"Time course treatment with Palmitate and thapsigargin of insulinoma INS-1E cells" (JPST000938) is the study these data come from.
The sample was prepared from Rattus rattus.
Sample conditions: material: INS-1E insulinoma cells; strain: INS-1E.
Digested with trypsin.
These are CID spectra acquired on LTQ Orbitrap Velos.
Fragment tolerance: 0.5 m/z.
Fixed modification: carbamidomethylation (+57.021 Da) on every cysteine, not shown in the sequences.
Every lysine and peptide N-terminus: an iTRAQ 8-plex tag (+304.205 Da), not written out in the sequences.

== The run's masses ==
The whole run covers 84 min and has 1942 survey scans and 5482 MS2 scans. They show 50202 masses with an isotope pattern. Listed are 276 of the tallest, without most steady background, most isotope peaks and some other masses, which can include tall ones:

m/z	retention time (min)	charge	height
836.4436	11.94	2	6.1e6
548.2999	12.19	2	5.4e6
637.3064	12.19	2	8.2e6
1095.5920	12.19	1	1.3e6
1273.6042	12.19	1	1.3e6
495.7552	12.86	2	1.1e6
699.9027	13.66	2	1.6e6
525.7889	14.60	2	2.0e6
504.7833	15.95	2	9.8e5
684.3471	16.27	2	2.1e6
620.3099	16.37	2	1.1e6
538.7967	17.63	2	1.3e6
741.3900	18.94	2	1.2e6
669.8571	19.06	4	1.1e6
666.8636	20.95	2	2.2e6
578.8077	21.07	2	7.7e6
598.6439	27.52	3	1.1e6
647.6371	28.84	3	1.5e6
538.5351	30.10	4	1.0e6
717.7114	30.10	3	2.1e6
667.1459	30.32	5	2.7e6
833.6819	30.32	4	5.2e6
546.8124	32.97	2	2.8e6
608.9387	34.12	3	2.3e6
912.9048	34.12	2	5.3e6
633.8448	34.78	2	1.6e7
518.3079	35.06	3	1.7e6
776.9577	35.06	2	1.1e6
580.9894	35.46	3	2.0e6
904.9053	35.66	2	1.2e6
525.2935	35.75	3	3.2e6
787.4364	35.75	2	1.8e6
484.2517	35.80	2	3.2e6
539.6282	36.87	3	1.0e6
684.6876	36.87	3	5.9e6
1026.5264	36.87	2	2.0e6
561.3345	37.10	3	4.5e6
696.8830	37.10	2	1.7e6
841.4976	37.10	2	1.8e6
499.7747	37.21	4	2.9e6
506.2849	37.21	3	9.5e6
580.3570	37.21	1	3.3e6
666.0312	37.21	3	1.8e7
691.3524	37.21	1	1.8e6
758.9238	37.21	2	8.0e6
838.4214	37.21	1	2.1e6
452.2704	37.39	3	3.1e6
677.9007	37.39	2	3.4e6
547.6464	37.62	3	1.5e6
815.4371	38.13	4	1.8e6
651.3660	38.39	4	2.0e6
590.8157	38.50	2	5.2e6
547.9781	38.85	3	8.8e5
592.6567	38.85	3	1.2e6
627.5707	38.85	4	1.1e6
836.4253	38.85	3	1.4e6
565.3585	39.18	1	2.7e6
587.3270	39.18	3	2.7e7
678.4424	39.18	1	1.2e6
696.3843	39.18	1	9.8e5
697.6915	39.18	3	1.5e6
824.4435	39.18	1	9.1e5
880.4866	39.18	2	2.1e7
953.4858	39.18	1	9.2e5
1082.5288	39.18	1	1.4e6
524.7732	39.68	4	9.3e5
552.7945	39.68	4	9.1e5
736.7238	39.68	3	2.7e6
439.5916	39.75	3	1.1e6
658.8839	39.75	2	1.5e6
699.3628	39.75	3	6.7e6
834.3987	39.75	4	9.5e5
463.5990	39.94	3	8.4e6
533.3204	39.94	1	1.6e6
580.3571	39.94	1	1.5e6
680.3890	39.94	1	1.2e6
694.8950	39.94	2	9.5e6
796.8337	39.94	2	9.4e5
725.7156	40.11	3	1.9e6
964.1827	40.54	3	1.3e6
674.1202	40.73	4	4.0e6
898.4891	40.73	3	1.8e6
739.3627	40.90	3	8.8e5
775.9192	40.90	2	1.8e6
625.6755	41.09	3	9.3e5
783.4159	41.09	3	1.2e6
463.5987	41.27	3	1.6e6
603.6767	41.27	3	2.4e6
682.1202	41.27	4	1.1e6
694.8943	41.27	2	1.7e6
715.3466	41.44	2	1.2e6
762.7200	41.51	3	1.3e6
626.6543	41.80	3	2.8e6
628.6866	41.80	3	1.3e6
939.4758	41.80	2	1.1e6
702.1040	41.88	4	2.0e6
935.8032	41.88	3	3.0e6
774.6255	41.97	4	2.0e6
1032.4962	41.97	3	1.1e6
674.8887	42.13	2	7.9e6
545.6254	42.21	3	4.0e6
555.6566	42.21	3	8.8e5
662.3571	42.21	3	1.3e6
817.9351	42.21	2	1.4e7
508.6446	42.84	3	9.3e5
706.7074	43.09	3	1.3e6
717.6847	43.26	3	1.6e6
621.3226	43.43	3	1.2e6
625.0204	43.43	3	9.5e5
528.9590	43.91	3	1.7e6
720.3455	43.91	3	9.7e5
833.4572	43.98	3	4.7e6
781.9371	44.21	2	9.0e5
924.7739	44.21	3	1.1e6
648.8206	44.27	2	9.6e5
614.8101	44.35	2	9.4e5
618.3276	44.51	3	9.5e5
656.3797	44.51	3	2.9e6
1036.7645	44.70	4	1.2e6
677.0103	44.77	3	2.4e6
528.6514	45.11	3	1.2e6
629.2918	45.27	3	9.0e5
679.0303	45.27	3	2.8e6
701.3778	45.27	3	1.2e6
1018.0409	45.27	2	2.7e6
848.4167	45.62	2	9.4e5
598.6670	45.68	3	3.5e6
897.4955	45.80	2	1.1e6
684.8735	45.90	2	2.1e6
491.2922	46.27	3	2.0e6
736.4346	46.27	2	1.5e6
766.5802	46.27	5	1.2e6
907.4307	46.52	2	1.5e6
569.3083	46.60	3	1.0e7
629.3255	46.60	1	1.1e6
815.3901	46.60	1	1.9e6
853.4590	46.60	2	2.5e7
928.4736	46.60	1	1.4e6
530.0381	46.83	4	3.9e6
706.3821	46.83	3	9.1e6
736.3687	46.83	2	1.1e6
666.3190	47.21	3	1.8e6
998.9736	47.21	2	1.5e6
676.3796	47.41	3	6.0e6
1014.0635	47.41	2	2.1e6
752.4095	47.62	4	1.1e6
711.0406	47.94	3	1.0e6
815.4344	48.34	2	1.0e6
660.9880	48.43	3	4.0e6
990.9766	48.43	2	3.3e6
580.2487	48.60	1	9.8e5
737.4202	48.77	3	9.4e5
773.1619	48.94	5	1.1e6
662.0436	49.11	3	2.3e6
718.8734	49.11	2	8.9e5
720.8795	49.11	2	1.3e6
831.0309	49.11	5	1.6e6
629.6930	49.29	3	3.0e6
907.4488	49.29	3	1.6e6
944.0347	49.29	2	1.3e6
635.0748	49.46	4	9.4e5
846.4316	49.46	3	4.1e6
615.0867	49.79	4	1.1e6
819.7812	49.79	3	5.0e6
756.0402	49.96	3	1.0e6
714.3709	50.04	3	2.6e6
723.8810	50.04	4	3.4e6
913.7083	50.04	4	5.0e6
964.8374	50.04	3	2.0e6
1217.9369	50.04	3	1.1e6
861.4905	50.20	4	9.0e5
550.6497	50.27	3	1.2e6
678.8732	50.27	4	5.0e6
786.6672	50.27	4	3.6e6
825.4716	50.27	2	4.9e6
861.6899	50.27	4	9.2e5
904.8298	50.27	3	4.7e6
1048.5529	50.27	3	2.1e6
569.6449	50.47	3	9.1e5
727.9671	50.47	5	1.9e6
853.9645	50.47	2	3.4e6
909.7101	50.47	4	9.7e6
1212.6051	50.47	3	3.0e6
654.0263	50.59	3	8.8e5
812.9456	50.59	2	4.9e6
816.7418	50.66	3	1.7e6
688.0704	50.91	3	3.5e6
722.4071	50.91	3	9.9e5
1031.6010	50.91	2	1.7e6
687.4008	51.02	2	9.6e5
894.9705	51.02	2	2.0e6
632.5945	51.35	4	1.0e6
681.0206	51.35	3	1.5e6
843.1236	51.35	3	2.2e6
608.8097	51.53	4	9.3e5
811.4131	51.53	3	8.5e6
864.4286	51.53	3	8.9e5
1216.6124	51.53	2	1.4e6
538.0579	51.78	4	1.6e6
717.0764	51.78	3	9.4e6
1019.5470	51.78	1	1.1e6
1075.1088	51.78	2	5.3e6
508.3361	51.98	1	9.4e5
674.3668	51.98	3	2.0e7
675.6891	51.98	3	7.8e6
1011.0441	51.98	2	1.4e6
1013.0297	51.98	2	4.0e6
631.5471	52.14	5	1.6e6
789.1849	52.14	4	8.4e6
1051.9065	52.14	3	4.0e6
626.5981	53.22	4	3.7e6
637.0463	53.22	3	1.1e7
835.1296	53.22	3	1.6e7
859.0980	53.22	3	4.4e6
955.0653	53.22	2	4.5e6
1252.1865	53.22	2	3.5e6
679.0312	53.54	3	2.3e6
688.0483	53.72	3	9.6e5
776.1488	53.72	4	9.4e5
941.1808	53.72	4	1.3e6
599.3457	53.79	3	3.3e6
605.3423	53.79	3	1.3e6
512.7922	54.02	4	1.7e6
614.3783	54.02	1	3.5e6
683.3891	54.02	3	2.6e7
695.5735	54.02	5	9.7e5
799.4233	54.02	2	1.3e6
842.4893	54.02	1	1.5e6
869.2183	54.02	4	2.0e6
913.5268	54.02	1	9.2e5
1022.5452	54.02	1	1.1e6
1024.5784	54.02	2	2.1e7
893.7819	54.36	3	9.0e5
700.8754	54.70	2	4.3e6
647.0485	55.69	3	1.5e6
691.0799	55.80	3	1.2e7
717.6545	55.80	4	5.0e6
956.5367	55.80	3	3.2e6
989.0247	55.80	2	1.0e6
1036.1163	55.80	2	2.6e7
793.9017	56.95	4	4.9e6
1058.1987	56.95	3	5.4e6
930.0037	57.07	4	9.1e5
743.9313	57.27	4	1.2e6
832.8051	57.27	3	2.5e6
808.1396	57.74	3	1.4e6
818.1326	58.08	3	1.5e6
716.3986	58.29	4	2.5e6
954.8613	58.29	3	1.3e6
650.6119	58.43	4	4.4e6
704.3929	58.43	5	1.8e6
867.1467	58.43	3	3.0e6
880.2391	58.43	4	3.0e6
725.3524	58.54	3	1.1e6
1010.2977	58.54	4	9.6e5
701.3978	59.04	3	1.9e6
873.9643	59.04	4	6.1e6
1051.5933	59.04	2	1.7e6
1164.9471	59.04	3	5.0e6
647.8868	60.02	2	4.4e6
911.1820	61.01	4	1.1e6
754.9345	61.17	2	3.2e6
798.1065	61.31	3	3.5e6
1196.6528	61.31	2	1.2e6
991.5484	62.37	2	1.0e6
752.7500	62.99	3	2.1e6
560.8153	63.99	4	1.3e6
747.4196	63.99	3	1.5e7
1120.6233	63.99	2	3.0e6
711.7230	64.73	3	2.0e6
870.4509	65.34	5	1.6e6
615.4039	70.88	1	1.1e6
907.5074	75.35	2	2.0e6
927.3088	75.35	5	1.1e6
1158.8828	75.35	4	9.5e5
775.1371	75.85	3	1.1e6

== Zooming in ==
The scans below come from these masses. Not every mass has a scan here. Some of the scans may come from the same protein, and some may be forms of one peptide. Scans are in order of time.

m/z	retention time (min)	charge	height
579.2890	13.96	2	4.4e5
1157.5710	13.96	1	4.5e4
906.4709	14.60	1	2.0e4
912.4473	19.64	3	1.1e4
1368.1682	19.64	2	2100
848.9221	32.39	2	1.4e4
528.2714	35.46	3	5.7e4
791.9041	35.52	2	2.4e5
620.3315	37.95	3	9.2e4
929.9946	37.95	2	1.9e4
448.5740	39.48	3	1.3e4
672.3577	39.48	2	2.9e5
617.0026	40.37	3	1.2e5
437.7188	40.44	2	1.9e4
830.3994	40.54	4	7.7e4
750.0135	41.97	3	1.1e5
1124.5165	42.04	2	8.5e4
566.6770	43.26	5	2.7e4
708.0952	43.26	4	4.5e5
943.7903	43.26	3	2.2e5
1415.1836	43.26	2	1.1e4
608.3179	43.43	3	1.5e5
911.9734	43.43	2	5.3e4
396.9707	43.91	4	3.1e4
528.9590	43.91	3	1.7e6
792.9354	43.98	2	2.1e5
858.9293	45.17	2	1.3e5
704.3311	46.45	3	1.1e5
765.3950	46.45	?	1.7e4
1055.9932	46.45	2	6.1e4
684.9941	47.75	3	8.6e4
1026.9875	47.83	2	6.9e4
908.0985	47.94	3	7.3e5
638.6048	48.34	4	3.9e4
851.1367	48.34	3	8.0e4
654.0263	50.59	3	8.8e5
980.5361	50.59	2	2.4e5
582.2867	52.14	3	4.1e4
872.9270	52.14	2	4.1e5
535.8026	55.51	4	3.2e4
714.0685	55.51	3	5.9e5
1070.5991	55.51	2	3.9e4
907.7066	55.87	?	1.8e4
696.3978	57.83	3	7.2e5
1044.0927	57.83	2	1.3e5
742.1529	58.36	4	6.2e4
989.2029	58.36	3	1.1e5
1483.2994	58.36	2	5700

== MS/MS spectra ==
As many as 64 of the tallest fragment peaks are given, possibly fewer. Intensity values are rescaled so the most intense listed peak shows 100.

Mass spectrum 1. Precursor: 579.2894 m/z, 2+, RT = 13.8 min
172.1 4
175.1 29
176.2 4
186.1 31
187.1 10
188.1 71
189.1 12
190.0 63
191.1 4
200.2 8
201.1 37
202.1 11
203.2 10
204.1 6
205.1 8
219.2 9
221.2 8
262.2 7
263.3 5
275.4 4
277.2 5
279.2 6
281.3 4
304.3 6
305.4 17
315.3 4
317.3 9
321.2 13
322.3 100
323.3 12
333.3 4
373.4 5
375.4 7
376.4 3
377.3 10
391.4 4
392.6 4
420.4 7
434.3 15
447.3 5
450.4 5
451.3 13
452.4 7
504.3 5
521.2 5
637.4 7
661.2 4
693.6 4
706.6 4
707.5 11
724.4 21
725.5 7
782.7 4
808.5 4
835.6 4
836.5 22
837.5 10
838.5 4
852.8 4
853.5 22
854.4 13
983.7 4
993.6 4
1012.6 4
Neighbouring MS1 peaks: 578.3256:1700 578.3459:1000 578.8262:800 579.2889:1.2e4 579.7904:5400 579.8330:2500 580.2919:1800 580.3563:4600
Identified fragments:
175.1  y1
304.3  y2-H2O
322.3  y2
434.3  b1
451.3  y3
637.4  y5
707.5  b4
724.4  y6
725.5  y6 iso1
808.5  a5
836.5  b5
837.5  b5 iso1
Interpretation: ESGEEFR (confidence 90%)

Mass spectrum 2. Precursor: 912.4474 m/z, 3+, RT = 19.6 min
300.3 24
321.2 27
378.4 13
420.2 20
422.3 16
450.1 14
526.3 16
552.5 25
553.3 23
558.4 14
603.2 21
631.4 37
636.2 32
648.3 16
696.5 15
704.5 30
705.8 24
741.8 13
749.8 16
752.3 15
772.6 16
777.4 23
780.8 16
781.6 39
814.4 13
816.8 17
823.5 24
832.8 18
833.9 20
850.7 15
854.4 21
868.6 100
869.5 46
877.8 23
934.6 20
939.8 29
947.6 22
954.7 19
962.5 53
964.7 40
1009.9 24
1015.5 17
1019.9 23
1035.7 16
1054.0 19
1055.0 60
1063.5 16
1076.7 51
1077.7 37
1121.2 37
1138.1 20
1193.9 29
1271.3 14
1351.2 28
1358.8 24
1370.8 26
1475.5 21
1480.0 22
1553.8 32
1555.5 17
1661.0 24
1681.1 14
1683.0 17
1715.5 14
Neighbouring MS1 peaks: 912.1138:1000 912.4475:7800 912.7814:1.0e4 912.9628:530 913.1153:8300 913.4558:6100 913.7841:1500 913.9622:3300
Identified fragments:
552.5  y2
704.5  b3
741.8  b9++
777.4  b10++
781.6  y4
868.6  y5
869.5  y5 iso1
934.6  b13++
939.8  y6
1035.7  y7-H2O
1076.7  b6
1077.7  b6 iso1
1553.8  b10
1683.0  b11
Interpretation: QRDEQDYENAENASTQTK (confidence 99%)

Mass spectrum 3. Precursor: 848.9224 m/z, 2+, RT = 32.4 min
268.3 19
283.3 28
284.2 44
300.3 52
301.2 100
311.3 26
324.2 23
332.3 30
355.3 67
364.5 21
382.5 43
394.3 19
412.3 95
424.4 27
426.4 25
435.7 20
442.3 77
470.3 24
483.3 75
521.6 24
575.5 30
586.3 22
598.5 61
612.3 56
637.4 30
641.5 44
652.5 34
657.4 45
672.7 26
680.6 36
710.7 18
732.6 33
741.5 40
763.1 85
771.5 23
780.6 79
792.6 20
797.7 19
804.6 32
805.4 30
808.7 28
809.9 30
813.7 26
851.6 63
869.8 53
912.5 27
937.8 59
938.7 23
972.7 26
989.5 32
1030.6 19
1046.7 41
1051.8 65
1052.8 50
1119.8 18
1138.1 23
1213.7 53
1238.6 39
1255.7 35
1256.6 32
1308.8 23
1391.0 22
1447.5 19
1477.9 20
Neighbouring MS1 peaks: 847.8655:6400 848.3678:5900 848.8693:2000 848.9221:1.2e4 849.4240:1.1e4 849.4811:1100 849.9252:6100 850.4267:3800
Identified fragments: -
Interpretation: no peptide assigned

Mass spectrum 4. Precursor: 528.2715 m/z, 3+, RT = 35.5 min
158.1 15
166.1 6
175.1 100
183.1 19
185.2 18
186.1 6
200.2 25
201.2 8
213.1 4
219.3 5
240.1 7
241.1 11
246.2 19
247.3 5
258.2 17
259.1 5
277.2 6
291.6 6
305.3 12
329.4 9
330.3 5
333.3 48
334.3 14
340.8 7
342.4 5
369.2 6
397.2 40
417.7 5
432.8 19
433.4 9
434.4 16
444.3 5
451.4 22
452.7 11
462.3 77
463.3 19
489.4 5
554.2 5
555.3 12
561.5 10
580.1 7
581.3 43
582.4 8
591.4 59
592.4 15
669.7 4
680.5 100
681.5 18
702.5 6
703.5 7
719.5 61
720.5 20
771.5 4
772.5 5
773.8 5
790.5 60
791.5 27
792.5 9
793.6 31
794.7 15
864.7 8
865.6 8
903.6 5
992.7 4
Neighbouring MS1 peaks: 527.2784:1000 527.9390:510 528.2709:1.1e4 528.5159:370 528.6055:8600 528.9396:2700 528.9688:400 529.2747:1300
Identified fragments:
158.1  y1-NH3
175.1  y1
246.2  y2
333.3  y3
432.8  b5++
434.4  b1
444.3  y4-H2O
452.7  y8++
462.3  y4
463.3  y4 iso1
561.5  b7++
581.3  b2
582.4  b2 iso1
591.4  y5
592.4  y5 iso1
680.5  b3
681.5  b3 iso1
719.5  y6
720.5  y6 iso1
790.5  y7
791.5  y7 iso1
793.6  b4
794.7  b4 iso1
903.6  y8
992.7  b6
Interpretation: EM[Oxidation]VLAQEESAR (confidence 99%)

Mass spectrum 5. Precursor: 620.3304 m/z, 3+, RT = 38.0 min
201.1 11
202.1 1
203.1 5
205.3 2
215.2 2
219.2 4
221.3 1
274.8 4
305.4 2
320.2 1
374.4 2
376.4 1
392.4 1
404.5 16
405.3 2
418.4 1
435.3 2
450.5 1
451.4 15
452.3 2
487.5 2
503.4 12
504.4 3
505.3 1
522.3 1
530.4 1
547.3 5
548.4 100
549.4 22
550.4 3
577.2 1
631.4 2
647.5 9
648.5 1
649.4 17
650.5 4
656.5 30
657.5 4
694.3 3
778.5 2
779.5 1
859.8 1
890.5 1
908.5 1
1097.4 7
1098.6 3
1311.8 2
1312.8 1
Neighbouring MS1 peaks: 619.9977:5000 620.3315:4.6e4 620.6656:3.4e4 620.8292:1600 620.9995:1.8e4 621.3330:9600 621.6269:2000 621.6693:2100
Identified fragments:
274.8  y2++
404.5  b1
405.3  b1 iso1
451.4  y1
452.3  y1 iso1
503.4  b2
504.4  b2 iso1
548.4  y2
647.5  b9-H2O++
649.4  y3
650.5  y3 iso1
656.5  b9++
778.5  b4
779.5  b4 iso1
1097.4  b7
1098.6  b7 iso1
Interpretation: VVCDGM[Oxidation]DLTPK (confidence 99%)

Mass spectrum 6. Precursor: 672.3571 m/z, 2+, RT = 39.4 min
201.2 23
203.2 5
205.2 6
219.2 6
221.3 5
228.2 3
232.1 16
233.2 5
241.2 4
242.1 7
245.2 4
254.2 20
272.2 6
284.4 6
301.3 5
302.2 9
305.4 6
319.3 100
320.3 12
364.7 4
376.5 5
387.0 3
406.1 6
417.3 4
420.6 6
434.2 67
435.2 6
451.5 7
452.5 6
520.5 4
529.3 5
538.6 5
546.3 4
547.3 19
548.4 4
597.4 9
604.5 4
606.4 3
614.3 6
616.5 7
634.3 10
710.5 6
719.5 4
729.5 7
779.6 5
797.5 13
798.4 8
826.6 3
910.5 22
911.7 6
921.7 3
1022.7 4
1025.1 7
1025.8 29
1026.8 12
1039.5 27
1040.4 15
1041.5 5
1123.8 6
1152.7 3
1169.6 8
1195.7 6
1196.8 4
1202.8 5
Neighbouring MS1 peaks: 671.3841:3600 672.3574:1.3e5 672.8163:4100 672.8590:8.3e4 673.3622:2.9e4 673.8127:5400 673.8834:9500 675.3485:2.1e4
Identified fragments:
245.2  y2-NH3
302.2  y3-NH3
319.3  y3
417.3  y4-NH3
434.2  y4 or b1
529.3  b2-H2O
547.3  b2
548.4  b2 iso1
597.4  y5
606.4  a3
616.5  b3-H2O
634.3  b3
710.5  y6
719.5  a4
729.5  b4-H2O
797.5  y7
798.4  y7 iso1
910.5  y8 or b5
1025.8  b6
1026.8  b6 iso1
1169.6  b8
Interpretation: ELSLYDGSR (confidence 99%)

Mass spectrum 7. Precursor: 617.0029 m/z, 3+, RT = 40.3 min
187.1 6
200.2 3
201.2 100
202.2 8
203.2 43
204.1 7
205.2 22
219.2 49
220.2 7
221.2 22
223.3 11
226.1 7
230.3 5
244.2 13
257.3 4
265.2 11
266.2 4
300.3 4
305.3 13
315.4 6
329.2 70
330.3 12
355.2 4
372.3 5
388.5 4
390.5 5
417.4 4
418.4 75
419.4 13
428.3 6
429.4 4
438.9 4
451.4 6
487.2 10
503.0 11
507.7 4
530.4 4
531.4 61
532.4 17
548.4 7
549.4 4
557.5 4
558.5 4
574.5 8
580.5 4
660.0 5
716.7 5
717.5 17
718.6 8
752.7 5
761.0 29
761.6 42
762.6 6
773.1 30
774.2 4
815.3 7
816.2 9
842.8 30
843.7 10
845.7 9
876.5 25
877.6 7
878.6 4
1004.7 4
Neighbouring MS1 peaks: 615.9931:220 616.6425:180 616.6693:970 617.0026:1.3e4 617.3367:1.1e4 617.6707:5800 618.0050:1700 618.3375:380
Identified fragments: -
Interpretation: unassigned

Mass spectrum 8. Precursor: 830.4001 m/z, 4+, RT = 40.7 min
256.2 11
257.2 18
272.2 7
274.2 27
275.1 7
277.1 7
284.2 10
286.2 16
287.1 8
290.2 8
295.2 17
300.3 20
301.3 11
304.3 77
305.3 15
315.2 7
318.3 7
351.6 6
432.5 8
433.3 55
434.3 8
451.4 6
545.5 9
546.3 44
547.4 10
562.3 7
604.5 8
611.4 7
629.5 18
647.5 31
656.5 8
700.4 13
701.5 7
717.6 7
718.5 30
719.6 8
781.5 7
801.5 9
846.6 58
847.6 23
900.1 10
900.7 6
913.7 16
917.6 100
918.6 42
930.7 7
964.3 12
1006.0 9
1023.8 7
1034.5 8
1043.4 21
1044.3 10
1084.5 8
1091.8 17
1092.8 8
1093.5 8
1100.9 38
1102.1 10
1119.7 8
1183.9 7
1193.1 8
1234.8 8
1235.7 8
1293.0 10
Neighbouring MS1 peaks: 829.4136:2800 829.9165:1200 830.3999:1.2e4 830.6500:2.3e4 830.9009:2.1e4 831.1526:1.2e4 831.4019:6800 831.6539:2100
Identified fragments:
295.2  y4++
304.3  y2
433.3  y3 or b1
546.3  b2
547.4  b2 iso1
629.5  b3-H2O
647.5  b3
700.4  y5-H2O or b4-H2O
718.5  b4 or y5
801.5  y19+++
846.6  b5
847.6  b5 iso1
913.7  y14++
917.6  b6
918.6  b6 iso1
964.3  y15++
1043.4  y17++
1091.8  y18-H2O++ or a7
1100.9  y18++
1119.7  b7
1234.8  b8
Interpretation: QITAQAW[Oxidation]DGTTDYQVEETSREREER (confidence 80%)

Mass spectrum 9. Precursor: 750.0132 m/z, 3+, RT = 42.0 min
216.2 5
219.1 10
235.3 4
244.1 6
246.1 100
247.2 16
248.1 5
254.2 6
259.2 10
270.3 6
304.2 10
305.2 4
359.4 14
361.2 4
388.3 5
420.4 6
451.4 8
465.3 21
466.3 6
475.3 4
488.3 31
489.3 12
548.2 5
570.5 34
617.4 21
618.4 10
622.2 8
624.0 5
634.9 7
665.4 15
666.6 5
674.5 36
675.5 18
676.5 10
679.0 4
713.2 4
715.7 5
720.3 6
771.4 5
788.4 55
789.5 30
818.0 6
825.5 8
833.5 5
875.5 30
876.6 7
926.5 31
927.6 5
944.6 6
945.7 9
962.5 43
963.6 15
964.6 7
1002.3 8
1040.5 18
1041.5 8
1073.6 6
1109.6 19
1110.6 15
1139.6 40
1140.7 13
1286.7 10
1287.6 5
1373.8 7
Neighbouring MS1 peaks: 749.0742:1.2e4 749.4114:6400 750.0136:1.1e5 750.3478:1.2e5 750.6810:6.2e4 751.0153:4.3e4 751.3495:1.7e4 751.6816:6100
Identified fragments:
246.1  y2
359.4  y3
465.3  b1
466.3  b1 iso1
488.3  y4
489.3  y4 iso1
570.5  b7++
617.4  y5
618.4  y5 iso1
665.4  b3
666.6  b3 iso1
674.5  y6
675.5  y6 iso1
771.4  y8-NH3
788.4  y8
789.5  y8 iso1
825.5  b4
875.5  y9
876.6  y9 iso1
926.5  b5
927.6  b5 iso1
944.6  y10-H2O
945.7  b15++
962.5  y10
963.6  y10 iso1
1002.3  b16++
1040.5  b6
1041.5  b6 iso1
1109.6  y11
1110.6  y11 iso1
1139.6  b7
1140.7  b7 iso1
1286.7  b8
1287.6  b8 iso1
1373.8  b9
Interpretation: CAECTNVFSSGGGEELAR (confidence 99%)

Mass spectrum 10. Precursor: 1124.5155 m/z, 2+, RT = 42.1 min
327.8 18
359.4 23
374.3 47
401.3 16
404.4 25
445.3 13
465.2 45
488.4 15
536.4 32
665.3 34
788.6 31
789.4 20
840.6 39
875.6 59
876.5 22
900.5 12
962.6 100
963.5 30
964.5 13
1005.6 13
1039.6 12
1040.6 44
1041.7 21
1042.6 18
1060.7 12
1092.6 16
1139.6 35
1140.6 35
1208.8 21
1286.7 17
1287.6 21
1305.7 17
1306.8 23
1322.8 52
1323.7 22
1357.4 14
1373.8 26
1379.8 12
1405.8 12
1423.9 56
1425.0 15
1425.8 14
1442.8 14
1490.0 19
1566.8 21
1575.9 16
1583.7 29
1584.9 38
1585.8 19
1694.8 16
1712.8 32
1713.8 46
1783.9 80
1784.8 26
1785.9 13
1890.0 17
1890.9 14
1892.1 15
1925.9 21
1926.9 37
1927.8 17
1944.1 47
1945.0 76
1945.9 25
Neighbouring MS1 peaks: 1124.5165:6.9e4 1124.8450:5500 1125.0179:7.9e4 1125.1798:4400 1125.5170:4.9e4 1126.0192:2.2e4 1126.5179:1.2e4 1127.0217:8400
The same neutral mass as scan 9, at another charge and at about the same time. Recurring here: scan 9's b7, b8, b9, y3, y4, y8, y9 and y10.
Identified fragments:
359.4  y3
465.2  b1
488.4  y4
536.4  b2
665.3  b3
788.6  y8
875.6  y9
876.5  y9 iso1
962.6  y10
963.5  y10 iso1
1040.6  b6
1041.7  b6 iso1
1092.6  y11-NH3
1139.6  b7
1208.8  y12
1286.7  b8
1305.7  y13-NH3
1322.8  y13
1323.7  y13 iso1
1373.8  b9
1405.8  y14-H2O
1423.9  y14
1425.0  y14 iso1
1442.8  b10-H2O
1566.8  y15-NH3
1583.7  y15
1694.8  y16-H2O
1712.8  y16
1783.9  y17
1784.8  y17 iso1
1890.0  b15
1890.9  b15 iso1
Interpretation: CAECTNVFSSGGGEELAR (confidence 99%)

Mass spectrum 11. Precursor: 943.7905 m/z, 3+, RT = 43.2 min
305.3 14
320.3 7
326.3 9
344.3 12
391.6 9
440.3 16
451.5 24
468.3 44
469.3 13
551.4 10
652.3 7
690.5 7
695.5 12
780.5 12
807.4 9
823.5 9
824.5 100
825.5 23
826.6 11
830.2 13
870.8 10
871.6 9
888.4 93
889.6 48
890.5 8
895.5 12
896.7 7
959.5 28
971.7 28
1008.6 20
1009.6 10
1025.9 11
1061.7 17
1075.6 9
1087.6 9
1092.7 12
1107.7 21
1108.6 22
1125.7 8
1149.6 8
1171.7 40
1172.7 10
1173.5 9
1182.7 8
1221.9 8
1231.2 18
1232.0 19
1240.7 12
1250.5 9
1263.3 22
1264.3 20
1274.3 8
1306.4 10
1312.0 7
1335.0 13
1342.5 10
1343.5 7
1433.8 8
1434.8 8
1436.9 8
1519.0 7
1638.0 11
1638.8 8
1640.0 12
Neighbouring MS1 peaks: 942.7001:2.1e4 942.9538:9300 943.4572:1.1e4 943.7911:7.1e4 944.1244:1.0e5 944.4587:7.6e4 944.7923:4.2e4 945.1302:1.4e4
Identified fragments:
440.3  a1
451.5  y1
468.3  b1
469.3  b1 iso1
551.4  b2-H2O
807.4  y4
830.2  y10++ or b12-H2O++
888.4  b5
959.5  b6
971.7  y13++
1008.6  y5-NH3
1009.6  y5-NH3 iso1
1125.7  b16++
1171.7  b8
1172.7  b8 iso1
1240.7  y7
1433.8  b10
1434.8  b10 iso1
Interpretation: YTM[Oxidation]GDAPDFDRSQW[Dioxidation]LNEK (confidence 90%)

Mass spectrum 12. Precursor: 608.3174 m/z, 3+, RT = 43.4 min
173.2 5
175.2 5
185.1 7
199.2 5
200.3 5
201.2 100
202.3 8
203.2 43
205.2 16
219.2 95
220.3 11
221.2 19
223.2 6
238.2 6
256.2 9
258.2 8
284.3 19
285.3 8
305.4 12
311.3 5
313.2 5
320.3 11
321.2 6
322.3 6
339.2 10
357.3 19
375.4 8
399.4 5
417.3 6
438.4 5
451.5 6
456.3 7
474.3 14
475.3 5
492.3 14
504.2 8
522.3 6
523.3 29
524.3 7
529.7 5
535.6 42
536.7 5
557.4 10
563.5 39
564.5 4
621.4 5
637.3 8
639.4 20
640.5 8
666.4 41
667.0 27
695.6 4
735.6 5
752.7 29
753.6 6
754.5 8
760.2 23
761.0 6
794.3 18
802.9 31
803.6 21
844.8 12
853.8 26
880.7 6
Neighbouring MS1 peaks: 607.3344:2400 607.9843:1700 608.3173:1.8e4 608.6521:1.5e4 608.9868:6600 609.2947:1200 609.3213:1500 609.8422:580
Identified fragments:
201.2  y2-H2O
219.2  y2
320.3  y3
417.3  y4-H2O
492.3  y5
523.3  b1
524.3  b1 iso1
535.6  b3++
637.3  b2
639.4  y6
640.5  y6 iso1
666.4  b5++
752.7  b7++
754.5  y7
802.9  b8++
853.8  b9++
Interpretation: W[Dioxidation]NKDFGDTTV (confidence 90%)

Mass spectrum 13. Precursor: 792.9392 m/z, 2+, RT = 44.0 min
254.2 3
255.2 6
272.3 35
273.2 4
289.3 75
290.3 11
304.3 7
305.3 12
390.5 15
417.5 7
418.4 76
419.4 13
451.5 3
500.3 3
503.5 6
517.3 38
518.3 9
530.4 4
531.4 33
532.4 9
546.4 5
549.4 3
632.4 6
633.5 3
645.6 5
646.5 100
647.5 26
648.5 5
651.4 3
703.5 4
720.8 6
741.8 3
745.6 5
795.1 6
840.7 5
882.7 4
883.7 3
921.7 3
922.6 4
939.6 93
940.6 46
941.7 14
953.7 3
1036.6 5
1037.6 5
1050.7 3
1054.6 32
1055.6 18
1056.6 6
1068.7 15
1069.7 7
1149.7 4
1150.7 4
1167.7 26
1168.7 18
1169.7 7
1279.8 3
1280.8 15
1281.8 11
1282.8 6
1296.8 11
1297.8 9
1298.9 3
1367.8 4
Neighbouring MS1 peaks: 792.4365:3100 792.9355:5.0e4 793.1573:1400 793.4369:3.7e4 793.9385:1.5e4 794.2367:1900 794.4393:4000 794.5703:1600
Identified fragments:
272.3  y2-NH3
289.3  y2
390.5  a1
418.4  b1
419.4  b1 iso1
500.3  y4-NH3
503.5  a2
517.3  y4
518.3  y4 iso1
531.4  b2
532.4  b2 iso1
632.4  y5
633.5  y5 iso1
646.5  b3
647.5  b3 iso1
703.5  b4
745.6  y6
840.7  b5
882.7  y7
883.7  y7 iso1
921.7  y8-H2O
922.6  y8-NH3
939.6  y8
940.6  y8 iso1
953.7  b6
1036.6  y9-H2O
1037.6  y9-NH3
1050.7  b7-H2O
1054.6  y9
1055.6  y9 iso1
1068.7  b7
1069.7  b7 iso1
1149.7  y10-H2O
1150.7  y10-NH3
1167.7  y10
1168.7  y10 iso1
1279.8  b9-NH3
1296.8  b9
1297.8  b9 iso1
Interpretation: IIN[Deamidated]GHLDLDNR (confidence 90%)

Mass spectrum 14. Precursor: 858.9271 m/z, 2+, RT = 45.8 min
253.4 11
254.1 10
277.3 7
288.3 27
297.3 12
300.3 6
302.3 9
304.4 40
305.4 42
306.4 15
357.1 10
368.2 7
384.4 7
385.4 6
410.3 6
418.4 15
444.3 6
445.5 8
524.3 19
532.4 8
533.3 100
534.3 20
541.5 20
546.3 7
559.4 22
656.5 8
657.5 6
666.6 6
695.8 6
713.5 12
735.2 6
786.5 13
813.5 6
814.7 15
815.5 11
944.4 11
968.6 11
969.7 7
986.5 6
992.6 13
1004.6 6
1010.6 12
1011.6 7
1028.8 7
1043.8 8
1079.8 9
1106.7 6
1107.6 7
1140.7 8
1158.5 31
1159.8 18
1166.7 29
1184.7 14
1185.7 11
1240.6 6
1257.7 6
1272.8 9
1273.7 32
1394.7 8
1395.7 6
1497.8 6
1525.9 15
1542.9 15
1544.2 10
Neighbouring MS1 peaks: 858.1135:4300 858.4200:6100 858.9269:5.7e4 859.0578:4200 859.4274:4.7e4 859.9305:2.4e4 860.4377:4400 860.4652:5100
Identified fragments:
418.4  b1
444.3  y3
533.3  b2
534.3  b2 iso1
541.5  y4-H2O
559.4  y4
656.5  y5-H2O
786.5  y6-NH3
1004.6  y7-NH3
1043.8  b5
1140.7  b6-H2O
1158.5  b6
1166.7  y8-H2O
1184.7  y8
1185.7  y8 iso1
1273.7  b7
1542.9  b9
Interpretation: LDYW[Dioxidation]EDDLRR (confidence 90%)

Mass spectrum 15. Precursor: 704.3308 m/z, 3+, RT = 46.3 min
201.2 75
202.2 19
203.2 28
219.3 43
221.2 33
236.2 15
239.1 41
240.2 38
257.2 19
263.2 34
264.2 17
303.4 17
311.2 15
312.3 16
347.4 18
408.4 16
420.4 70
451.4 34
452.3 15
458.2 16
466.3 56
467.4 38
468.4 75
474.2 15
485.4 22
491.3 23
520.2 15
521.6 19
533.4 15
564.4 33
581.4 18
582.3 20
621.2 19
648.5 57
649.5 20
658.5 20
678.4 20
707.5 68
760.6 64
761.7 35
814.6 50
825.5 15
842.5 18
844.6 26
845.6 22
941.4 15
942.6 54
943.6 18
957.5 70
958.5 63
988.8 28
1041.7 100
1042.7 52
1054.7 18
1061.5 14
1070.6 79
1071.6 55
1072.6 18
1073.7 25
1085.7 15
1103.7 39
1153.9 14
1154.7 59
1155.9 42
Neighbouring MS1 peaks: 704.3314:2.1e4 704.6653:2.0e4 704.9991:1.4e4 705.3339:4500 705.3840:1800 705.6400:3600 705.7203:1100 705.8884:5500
Identified fragments:
303.4  y2
466.3  y3
468.4  b1
521.6  b5++
581.4  y4
658.5  a2
678.4  y5-NH3
814.6  b3 or b10-H2O++
842.5  y6
942.6  b4
943.6  b4 iso1
957.5  y7
1041.7  b5
1042.7  b5 iso1
1070.6  y8
1071.6  y8 iso1
1154.7  b6
1155.9  b6 iso1
Interpretation: YW[Dioxidation]QQVIDM[Oxidation]NDYQR (confidence 85%)

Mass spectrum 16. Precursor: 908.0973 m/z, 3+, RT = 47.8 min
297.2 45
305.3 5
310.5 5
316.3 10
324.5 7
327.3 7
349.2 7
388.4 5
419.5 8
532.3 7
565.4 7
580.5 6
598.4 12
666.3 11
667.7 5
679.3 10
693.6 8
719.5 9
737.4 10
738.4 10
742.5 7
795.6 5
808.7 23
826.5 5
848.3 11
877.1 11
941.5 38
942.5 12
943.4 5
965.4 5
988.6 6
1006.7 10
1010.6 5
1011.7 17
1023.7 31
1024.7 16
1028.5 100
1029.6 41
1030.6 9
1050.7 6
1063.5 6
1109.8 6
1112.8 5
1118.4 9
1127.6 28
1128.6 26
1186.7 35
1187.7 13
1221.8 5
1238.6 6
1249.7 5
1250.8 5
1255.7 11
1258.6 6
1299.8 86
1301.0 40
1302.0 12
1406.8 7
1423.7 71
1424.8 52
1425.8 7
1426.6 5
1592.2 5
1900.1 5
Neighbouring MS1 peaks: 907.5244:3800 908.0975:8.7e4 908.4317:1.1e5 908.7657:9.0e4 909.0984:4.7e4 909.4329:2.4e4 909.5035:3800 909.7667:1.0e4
Identified fragments:
532.3  y4
565.4  b2
719.5  b4-H2O
808.7  b5
826.5  y6
848.3  b13++
941.5  y7
942.5  y7 iso1
1006.7  b7-NH3
1010.6  y8-H2O
1023.7  b7
1024.7  b7 iso1
1028.5  y8
1029.6  y8 iso1
1127.6  y9
1186.7  b8
1187.7  b8 iso1
1238.6  y10-NH3
1255.7  y10
1299.8  b9
1301.0  b9 iso1
1423.7  y12
1424.8  y12 iso1
Interpretation: M[Oxidation]LTAATNYLPAQVSDM[Dioxidation]MNQDR (confidence 55%); else M[Oxidation]LTAATNYLPAQVSDMM[Dioxidation]NQDR (confidence 30%)
The site of the modification is ambiguous.

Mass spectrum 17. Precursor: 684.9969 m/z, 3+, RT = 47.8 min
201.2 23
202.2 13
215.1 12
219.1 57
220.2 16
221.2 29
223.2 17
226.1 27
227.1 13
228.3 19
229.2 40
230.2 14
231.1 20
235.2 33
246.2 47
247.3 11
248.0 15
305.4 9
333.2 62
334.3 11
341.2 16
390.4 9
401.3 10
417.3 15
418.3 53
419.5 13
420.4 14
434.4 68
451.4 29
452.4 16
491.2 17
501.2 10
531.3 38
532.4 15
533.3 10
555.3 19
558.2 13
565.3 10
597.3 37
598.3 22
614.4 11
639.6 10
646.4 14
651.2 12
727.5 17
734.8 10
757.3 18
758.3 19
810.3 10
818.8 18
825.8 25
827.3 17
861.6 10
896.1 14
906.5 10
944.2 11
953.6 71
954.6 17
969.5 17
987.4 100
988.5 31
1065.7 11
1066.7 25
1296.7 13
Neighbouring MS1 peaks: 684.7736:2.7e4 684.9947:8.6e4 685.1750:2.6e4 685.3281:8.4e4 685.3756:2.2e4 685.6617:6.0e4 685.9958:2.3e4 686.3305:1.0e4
Identified fragments:
246.2  y2
333.2  y3
417.3  y4-NH3
418.3  b1
419.5  b1 iso1
434.4  y4
531.3  b2
532.4  b2 iso1
597.3  y5
757.3  y6
953.6  b6
954.6  b6 iso1
987.4  y8
988.5  y8 iso1
1066.7  b7
1296.7  b9
Interpretation: LLM[Oxidation]M[Oxidation]AGIDDCYTSAR (confidence 99%)

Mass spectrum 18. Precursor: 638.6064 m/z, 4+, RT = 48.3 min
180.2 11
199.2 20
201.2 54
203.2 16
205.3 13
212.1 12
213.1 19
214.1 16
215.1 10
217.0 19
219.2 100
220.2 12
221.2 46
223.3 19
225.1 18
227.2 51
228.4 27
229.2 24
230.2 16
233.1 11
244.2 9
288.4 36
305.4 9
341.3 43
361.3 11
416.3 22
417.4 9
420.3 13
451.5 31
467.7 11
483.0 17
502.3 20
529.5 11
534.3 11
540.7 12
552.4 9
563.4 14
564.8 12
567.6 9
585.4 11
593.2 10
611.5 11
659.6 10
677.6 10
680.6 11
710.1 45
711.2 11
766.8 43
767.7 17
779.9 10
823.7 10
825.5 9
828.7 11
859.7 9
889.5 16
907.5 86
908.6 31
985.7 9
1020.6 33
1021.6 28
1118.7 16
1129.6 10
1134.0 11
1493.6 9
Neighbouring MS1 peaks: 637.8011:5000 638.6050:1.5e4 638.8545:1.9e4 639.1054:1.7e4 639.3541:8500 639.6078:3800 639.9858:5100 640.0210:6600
Identified fragments:
288.4  y2
416.3  y3
420.3  b1
563.4  y4
567.6  y9++
677.6  y5
710.1  b7++
766.8  b8++
889.5  y7-H2O
907.5  y7
908.6  y7 iso1
1020.6  y8
Interpretation: DLKPENILLDDNM[Oxidation]QIR (confidence 99%)

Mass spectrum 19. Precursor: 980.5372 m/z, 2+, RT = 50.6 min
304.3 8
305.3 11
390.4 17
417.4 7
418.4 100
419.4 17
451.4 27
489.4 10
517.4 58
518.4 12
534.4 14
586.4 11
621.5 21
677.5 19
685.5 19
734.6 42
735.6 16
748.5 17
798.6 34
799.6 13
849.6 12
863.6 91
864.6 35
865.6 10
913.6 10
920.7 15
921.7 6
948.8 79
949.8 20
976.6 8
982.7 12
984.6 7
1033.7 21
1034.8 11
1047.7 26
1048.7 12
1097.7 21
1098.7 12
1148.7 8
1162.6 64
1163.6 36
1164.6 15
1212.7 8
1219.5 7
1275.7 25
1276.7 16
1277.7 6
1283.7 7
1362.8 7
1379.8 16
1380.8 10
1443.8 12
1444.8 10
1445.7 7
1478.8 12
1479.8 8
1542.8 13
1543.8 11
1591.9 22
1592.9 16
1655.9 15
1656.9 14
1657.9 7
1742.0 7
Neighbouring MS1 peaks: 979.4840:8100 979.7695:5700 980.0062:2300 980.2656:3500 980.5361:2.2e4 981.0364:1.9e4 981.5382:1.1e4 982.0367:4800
Identified fragments:
390.4  a1
418.4  b1
419.4  b1 iso1
451.4  y1
489.4  a2
517.4  b2
518.4  b2 iso1
677.5  b3
685.5  y3
748.5  b4
798.6  y4
799.6  y4 iso1
863.6  b5
864.6  b5 iso1
913.6  y5
976.6  b6
984.6  y6
1047.7  b7
1048.7  b7 iso1
1097.7  y7
1098.7  y7 iso1
1162.6  b8
1163.6  b8 iso1
1212.7  y8
1275.7  b9
1276.7  b9 iso1
1283.7  y9
1362.8  b10
1443.8  y10
1444.8  y10 iso1
1542.8  y11
1543.8  y11 iso1
Interpretation: LVCADIADISM[Oxidation]K (confidence 99%)

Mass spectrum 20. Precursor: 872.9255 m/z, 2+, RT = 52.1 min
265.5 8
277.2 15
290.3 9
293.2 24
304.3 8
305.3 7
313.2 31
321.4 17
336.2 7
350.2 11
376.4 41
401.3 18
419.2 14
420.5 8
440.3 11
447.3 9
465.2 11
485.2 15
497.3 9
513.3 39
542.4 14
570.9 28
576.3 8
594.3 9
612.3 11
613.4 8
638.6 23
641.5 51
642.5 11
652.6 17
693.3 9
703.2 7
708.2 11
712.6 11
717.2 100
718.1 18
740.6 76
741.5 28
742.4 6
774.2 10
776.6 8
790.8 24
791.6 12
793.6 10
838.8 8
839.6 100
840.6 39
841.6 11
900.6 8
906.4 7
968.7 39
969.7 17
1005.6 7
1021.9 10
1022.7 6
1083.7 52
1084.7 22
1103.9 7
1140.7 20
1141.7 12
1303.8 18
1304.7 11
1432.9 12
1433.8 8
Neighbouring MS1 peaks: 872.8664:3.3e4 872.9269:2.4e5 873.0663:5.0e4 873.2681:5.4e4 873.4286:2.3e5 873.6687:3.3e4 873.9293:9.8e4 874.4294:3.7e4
Identified fragments:
313.2  y2
376.4  b1
513.3  b2
542.4  b7++
570.9  b8++
641.5  b3
642.5  b3 iso1
652.6  b9++
712.6  a4
717.2  b10++
740.6  b4
741.5  b4 iso1
839.6  b5
840.6  b5 iso1
906.4  y7
968.7  b6
969.7  b6 iso1
1005.6  y8
1083.7  b7
1084.7  b7 iso1
1140.7  b8
1141.7  b8 iso1
1303.8  b9
1304.7  b9 iso1
1432.9  b10
1433.8  b10 iso1
Interpretation: AHQVVEDGYEFF (confidence 99%)

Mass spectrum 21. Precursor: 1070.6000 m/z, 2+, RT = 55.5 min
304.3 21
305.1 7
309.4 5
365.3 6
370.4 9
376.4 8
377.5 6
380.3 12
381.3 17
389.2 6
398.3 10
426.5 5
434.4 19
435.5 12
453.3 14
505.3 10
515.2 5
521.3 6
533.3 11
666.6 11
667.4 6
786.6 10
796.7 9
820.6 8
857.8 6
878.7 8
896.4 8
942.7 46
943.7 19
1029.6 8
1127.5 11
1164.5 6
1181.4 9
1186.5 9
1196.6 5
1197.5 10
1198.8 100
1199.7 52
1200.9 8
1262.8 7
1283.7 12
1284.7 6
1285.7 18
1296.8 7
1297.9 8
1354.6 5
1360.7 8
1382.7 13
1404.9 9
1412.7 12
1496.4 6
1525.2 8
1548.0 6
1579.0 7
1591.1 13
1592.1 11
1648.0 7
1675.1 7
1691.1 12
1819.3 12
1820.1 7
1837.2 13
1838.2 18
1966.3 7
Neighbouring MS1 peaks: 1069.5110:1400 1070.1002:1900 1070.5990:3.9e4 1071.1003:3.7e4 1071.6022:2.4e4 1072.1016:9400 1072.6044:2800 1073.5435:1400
Identified fragments:
304.3  y2
434.4  b1
505.3  a2
786.6  b4
857.8  b5
942.7  y8
943.7  y8 iso1
1198.8  b8
1199.7  b8 iso1
1283.7  y11
1284.7  y11 iso1
1297.9  b9
1691.1  b13-NH3
1819.3  b14-H2O
1837.2  b14
1838.2  b14 iso1
1966.3  b15
Interpretation: EVPRAPEDVILALEER (confidence 99%)

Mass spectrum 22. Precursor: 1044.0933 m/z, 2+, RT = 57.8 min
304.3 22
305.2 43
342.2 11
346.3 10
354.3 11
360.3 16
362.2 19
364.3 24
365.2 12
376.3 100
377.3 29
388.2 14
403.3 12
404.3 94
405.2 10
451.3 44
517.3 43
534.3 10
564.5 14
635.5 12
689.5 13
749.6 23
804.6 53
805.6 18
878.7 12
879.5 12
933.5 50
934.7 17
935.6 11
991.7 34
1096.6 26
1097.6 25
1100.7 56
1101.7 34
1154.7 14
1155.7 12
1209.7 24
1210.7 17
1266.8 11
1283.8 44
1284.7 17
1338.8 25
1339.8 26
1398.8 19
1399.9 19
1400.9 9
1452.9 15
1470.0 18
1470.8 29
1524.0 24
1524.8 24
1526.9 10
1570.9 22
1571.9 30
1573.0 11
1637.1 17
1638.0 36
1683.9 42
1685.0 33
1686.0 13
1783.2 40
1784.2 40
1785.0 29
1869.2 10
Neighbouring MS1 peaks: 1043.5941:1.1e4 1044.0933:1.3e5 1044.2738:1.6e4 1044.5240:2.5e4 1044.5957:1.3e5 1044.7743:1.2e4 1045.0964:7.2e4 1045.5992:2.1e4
Identified fragments:
376.3  a1
404.3  b1
405.2  b1 iso1
451.3  y1
517.3  b2
564.5  y2
635.5  y3
689.5  b4
749.6  y4
804.6  b5
805.6  b5 iso1
878.7  y5
933.5  b6
934.7  b6 iso1
991.7  y6
1096.6  b7
1154.7  y7
1155.7  y7 iso1
1209.7  b8
1210.7  b8 iso1
1266.8  y8-NH3
1283.8  y8
1284.7  y8 iso1
1338.8  b9
1339.8  b9 iso1
1398.8  y9
1399.9  y9 iso1
1470.0  y10
1524.0  b11
1524.8  b11 iso1
1570.9  y11
1683.9  y12
1685.0  y12 iso1
Interpretation: VITADEYLENALK (confidence 99%)

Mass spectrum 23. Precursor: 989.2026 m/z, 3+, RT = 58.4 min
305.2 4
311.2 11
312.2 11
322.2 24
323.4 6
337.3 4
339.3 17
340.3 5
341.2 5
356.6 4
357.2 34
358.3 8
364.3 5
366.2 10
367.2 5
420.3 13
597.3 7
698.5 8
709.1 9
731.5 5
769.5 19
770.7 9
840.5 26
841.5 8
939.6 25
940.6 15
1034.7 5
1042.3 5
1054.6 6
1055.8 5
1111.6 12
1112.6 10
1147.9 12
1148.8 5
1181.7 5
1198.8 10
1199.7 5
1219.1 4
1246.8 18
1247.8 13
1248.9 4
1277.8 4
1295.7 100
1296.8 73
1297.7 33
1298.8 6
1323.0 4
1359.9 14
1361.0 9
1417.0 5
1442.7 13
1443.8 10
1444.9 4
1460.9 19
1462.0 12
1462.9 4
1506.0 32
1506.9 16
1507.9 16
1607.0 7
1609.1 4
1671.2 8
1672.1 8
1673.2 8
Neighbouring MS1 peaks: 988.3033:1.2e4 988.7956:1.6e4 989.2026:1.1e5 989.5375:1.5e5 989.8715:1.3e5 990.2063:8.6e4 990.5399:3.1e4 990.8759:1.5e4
Identified fragments:
305.2  y2-NH3
322.2  y2
420.3  b1
597.3  y4
698.5  y5
769.5  y6
770.7  y6 iso1
840.5  y7
841.5  y7 iso1
939.6  y8
940.6  y8 iso1
1034.7  b6
1054.6  y9
1111.6  y10
1112.6  y10 iso1
1147.9  b7
1148.8  b7 iso1
1181.7  y11-NH3
1198.8  y11
1199.7  y11 iso1
1246.8  b8
1247.8  b8 iso1
1277.8  y12-H2O
1295.7  y12
1296.8  y12 iso1
1323.0  b22++
1359.9  b9
1361.0  b9 iso1
1460.9  b10
1462.0  b10 iso1
1506.0  y14
1506.9  y14 iso1
1607.0  y15
1671.2  b12
1672.1  b12 iso1
Interpretation: DSLREELVITPLPSGDVAATFQFR (confidence 99%)

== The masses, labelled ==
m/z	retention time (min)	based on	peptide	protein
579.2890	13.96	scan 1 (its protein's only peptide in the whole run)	ESGEEFR	Lrpap1 (rests on one peptide)
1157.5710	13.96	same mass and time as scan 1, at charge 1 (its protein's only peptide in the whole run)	ESGEEFR	Lrpap1 (rests on one peptide)
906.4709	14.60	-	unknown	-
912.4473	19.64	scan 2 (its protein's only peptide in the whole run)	QRDEQDYENAENASTQTK	Gkap1 (rests on one peptide)
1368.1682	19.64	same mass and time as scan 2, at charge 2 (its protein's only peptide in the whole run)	QRDEQDYENAENASTQTK	Gkap1 (rests on one peptide)
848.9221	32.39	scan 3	unknown	-
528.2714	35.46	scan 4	EM[Oxidation]VLAQEESAR	Erc1
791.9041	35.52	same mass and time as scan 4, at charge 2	EM[Oxidation]VLAQEESAR	Erc1
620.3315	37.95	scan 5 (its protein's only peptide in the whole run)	VVCDGM[Oxidation]DLTPK	Dgkz (rests on one peptide)
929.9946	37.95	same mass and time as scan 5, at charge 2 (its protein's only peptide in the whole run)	VVCDGM[Oxidation]DLTPK	Dgkz (rests on one peptide)
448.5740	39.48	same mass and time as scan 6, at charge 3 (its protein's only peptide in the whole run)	ELSLYDGSR	Vwa8 (rests on one peptide)
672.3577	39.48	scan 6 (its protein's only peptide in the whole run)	ELSLYDGSR	Vwa8 (rests on one peptide)
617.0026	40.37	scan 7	unknown	-
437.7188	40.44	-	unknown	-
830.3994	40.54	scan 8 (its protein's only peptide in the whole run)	QITAQAW[Oxidation]DGTTDYQVEETSREREER (uncertain)	Htatsf1, if the peptide is right (rests on one peptide)
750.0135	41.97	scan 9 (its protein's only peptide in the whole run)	CAECTNVFSSGGGEELAR	Nubp2 (rests on one peptide)
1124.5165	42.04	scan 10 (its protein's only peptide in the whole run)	CAECTNVFSSGGGEELAR	Nubp2 (rests on one peptide)
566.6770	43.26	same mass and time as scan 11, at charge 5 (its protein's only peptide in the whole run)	YTM[Oxidation]GDAPDFDRSQW[Dioxidation]LNEK	Gstm7 (rests on one peptide)
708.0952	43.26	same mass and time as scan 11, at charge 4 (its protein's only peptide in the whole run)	YTM[Oxidation]GDAPDFDRSQW[Dioxidation]LNEK	Gstm7 (rests on one peptide)
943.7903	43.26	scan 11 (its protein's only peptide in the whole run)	YTM[Oxidation]GDAPDFDRSQW[Dioxidation]LNEK	Gstm7 (rests on one peptide)
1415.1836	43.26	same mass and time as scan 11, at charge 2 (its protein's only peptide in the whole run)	YTM[Oxidation]GDAPDFDRSQW[Dioxidation]LNEK	Gstm7 (rests on one peptide)
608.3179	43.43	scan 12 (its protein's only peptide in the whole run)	W[Dioxidation]NKDFGDTTV	Spast (rests on one peptide)
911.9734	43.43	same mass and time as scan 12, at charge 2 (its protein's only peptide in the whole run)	W[Dioxidation]NKDFGDTTV	Spast (rests on one peptide)
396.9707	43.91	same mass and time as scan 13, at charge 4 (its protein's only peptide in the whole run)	IIN[Deamidated]GHLDLDNR	Ufl1 (rests on one peptide)
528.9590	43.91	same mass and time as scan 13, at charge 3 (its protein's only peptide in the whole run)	IIN[Deamidated]GHLDLDNR	Ufl1 (rests on one peptide)
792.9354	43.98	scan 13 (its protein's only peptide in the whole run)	IIN[Deamidated]GHLDLDNR	Ufl1 (rests on one peptide)
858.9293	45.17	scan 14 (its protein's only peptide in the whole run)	LDYW[Dioxidation]EDDLRR	Nbea (rests on one peptide)
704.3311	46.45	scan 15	YW[Dioxidation]QQVIDM[Oxidation]NDYQR	Ugdh
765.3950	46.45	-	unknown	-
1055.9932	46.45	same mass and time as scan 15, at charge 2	YW[Dioxidation]QQVIDM[Oxidation]NDYQR	Ugdh
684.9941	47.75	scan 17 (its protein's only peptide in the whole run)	LLM[Oxidation]M[Oxidation]AGIDDCYTSAR	Rps2 (rests on one peptide)
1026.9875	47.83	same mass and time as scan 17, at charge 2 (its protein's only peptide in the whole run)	LLM[Oxidation]M[Oxidation]AGIDDCYTSAR	Rps2 (rests on one peptide)
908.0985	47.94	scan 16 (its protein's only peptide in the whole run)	M[Oxidation]LTAATNYLPAQVSDM[Dioxidation]MNQDR (site uncertain)	Wipi1 (rests on one peptide)
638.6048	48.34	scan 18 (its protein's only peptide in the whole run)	DLKPENILLDDNM[Oxidation]QIR	Phkg2 (rests on one peptide)
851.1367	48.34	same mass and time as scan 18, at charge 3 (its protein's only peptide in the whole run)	DLKPENILLDDNM[Oxidation]QIR	Phkg2 (rests on one peptide)
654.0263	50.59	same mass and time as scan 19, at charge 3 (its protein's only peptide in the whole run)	LVCADIADISM[Oxidation]K	Rnmt (rests on one peptide)
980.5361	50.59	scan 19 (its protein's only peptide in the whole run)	LVCADIADISM[Oxidation]K	Rnmt (rests on one peptide)
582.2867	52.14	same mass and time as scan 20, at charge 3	AHQVVEDGYEFF	Ppp1cc (or a close relative)
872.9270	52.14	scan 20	AHQVVEDGYEFF	Ppp1cc (or a close relative)
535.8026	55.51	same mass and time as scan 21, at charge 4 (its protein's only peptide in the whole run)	EVPRAPEDVILALEER	Mettl16 (rests on one peptide)
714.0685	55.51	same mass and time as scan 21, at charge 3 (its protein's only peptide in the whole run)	EVPRAPEDVILALEER	Mettl16 (rests on one peptide)
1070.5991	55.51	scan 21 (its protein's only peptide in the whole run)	EVPRAPEDVILALEER	Mettl16 (rests on one peptide)
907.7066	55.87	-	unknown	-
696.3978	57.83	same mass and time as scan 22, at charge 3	VITADEYLENALK	Gbp7
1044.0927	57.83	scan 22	VITADEYLENALK	Gbp7
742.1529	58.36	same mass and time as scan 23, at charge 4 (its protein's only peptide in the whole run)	DSLREELVITPLPSGDVAATFQFR	Pigt (rests on one peptide)
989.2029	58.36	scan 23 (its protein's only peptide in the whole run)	DSLREELVITPLPSGDVAATFQFR	Pigt (rests on one peptide)
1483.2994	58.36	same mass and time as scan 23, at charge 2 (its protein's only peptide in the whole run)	DSLREELVITPLPSGDVAATFQFR	Pigt (rests on one peptide)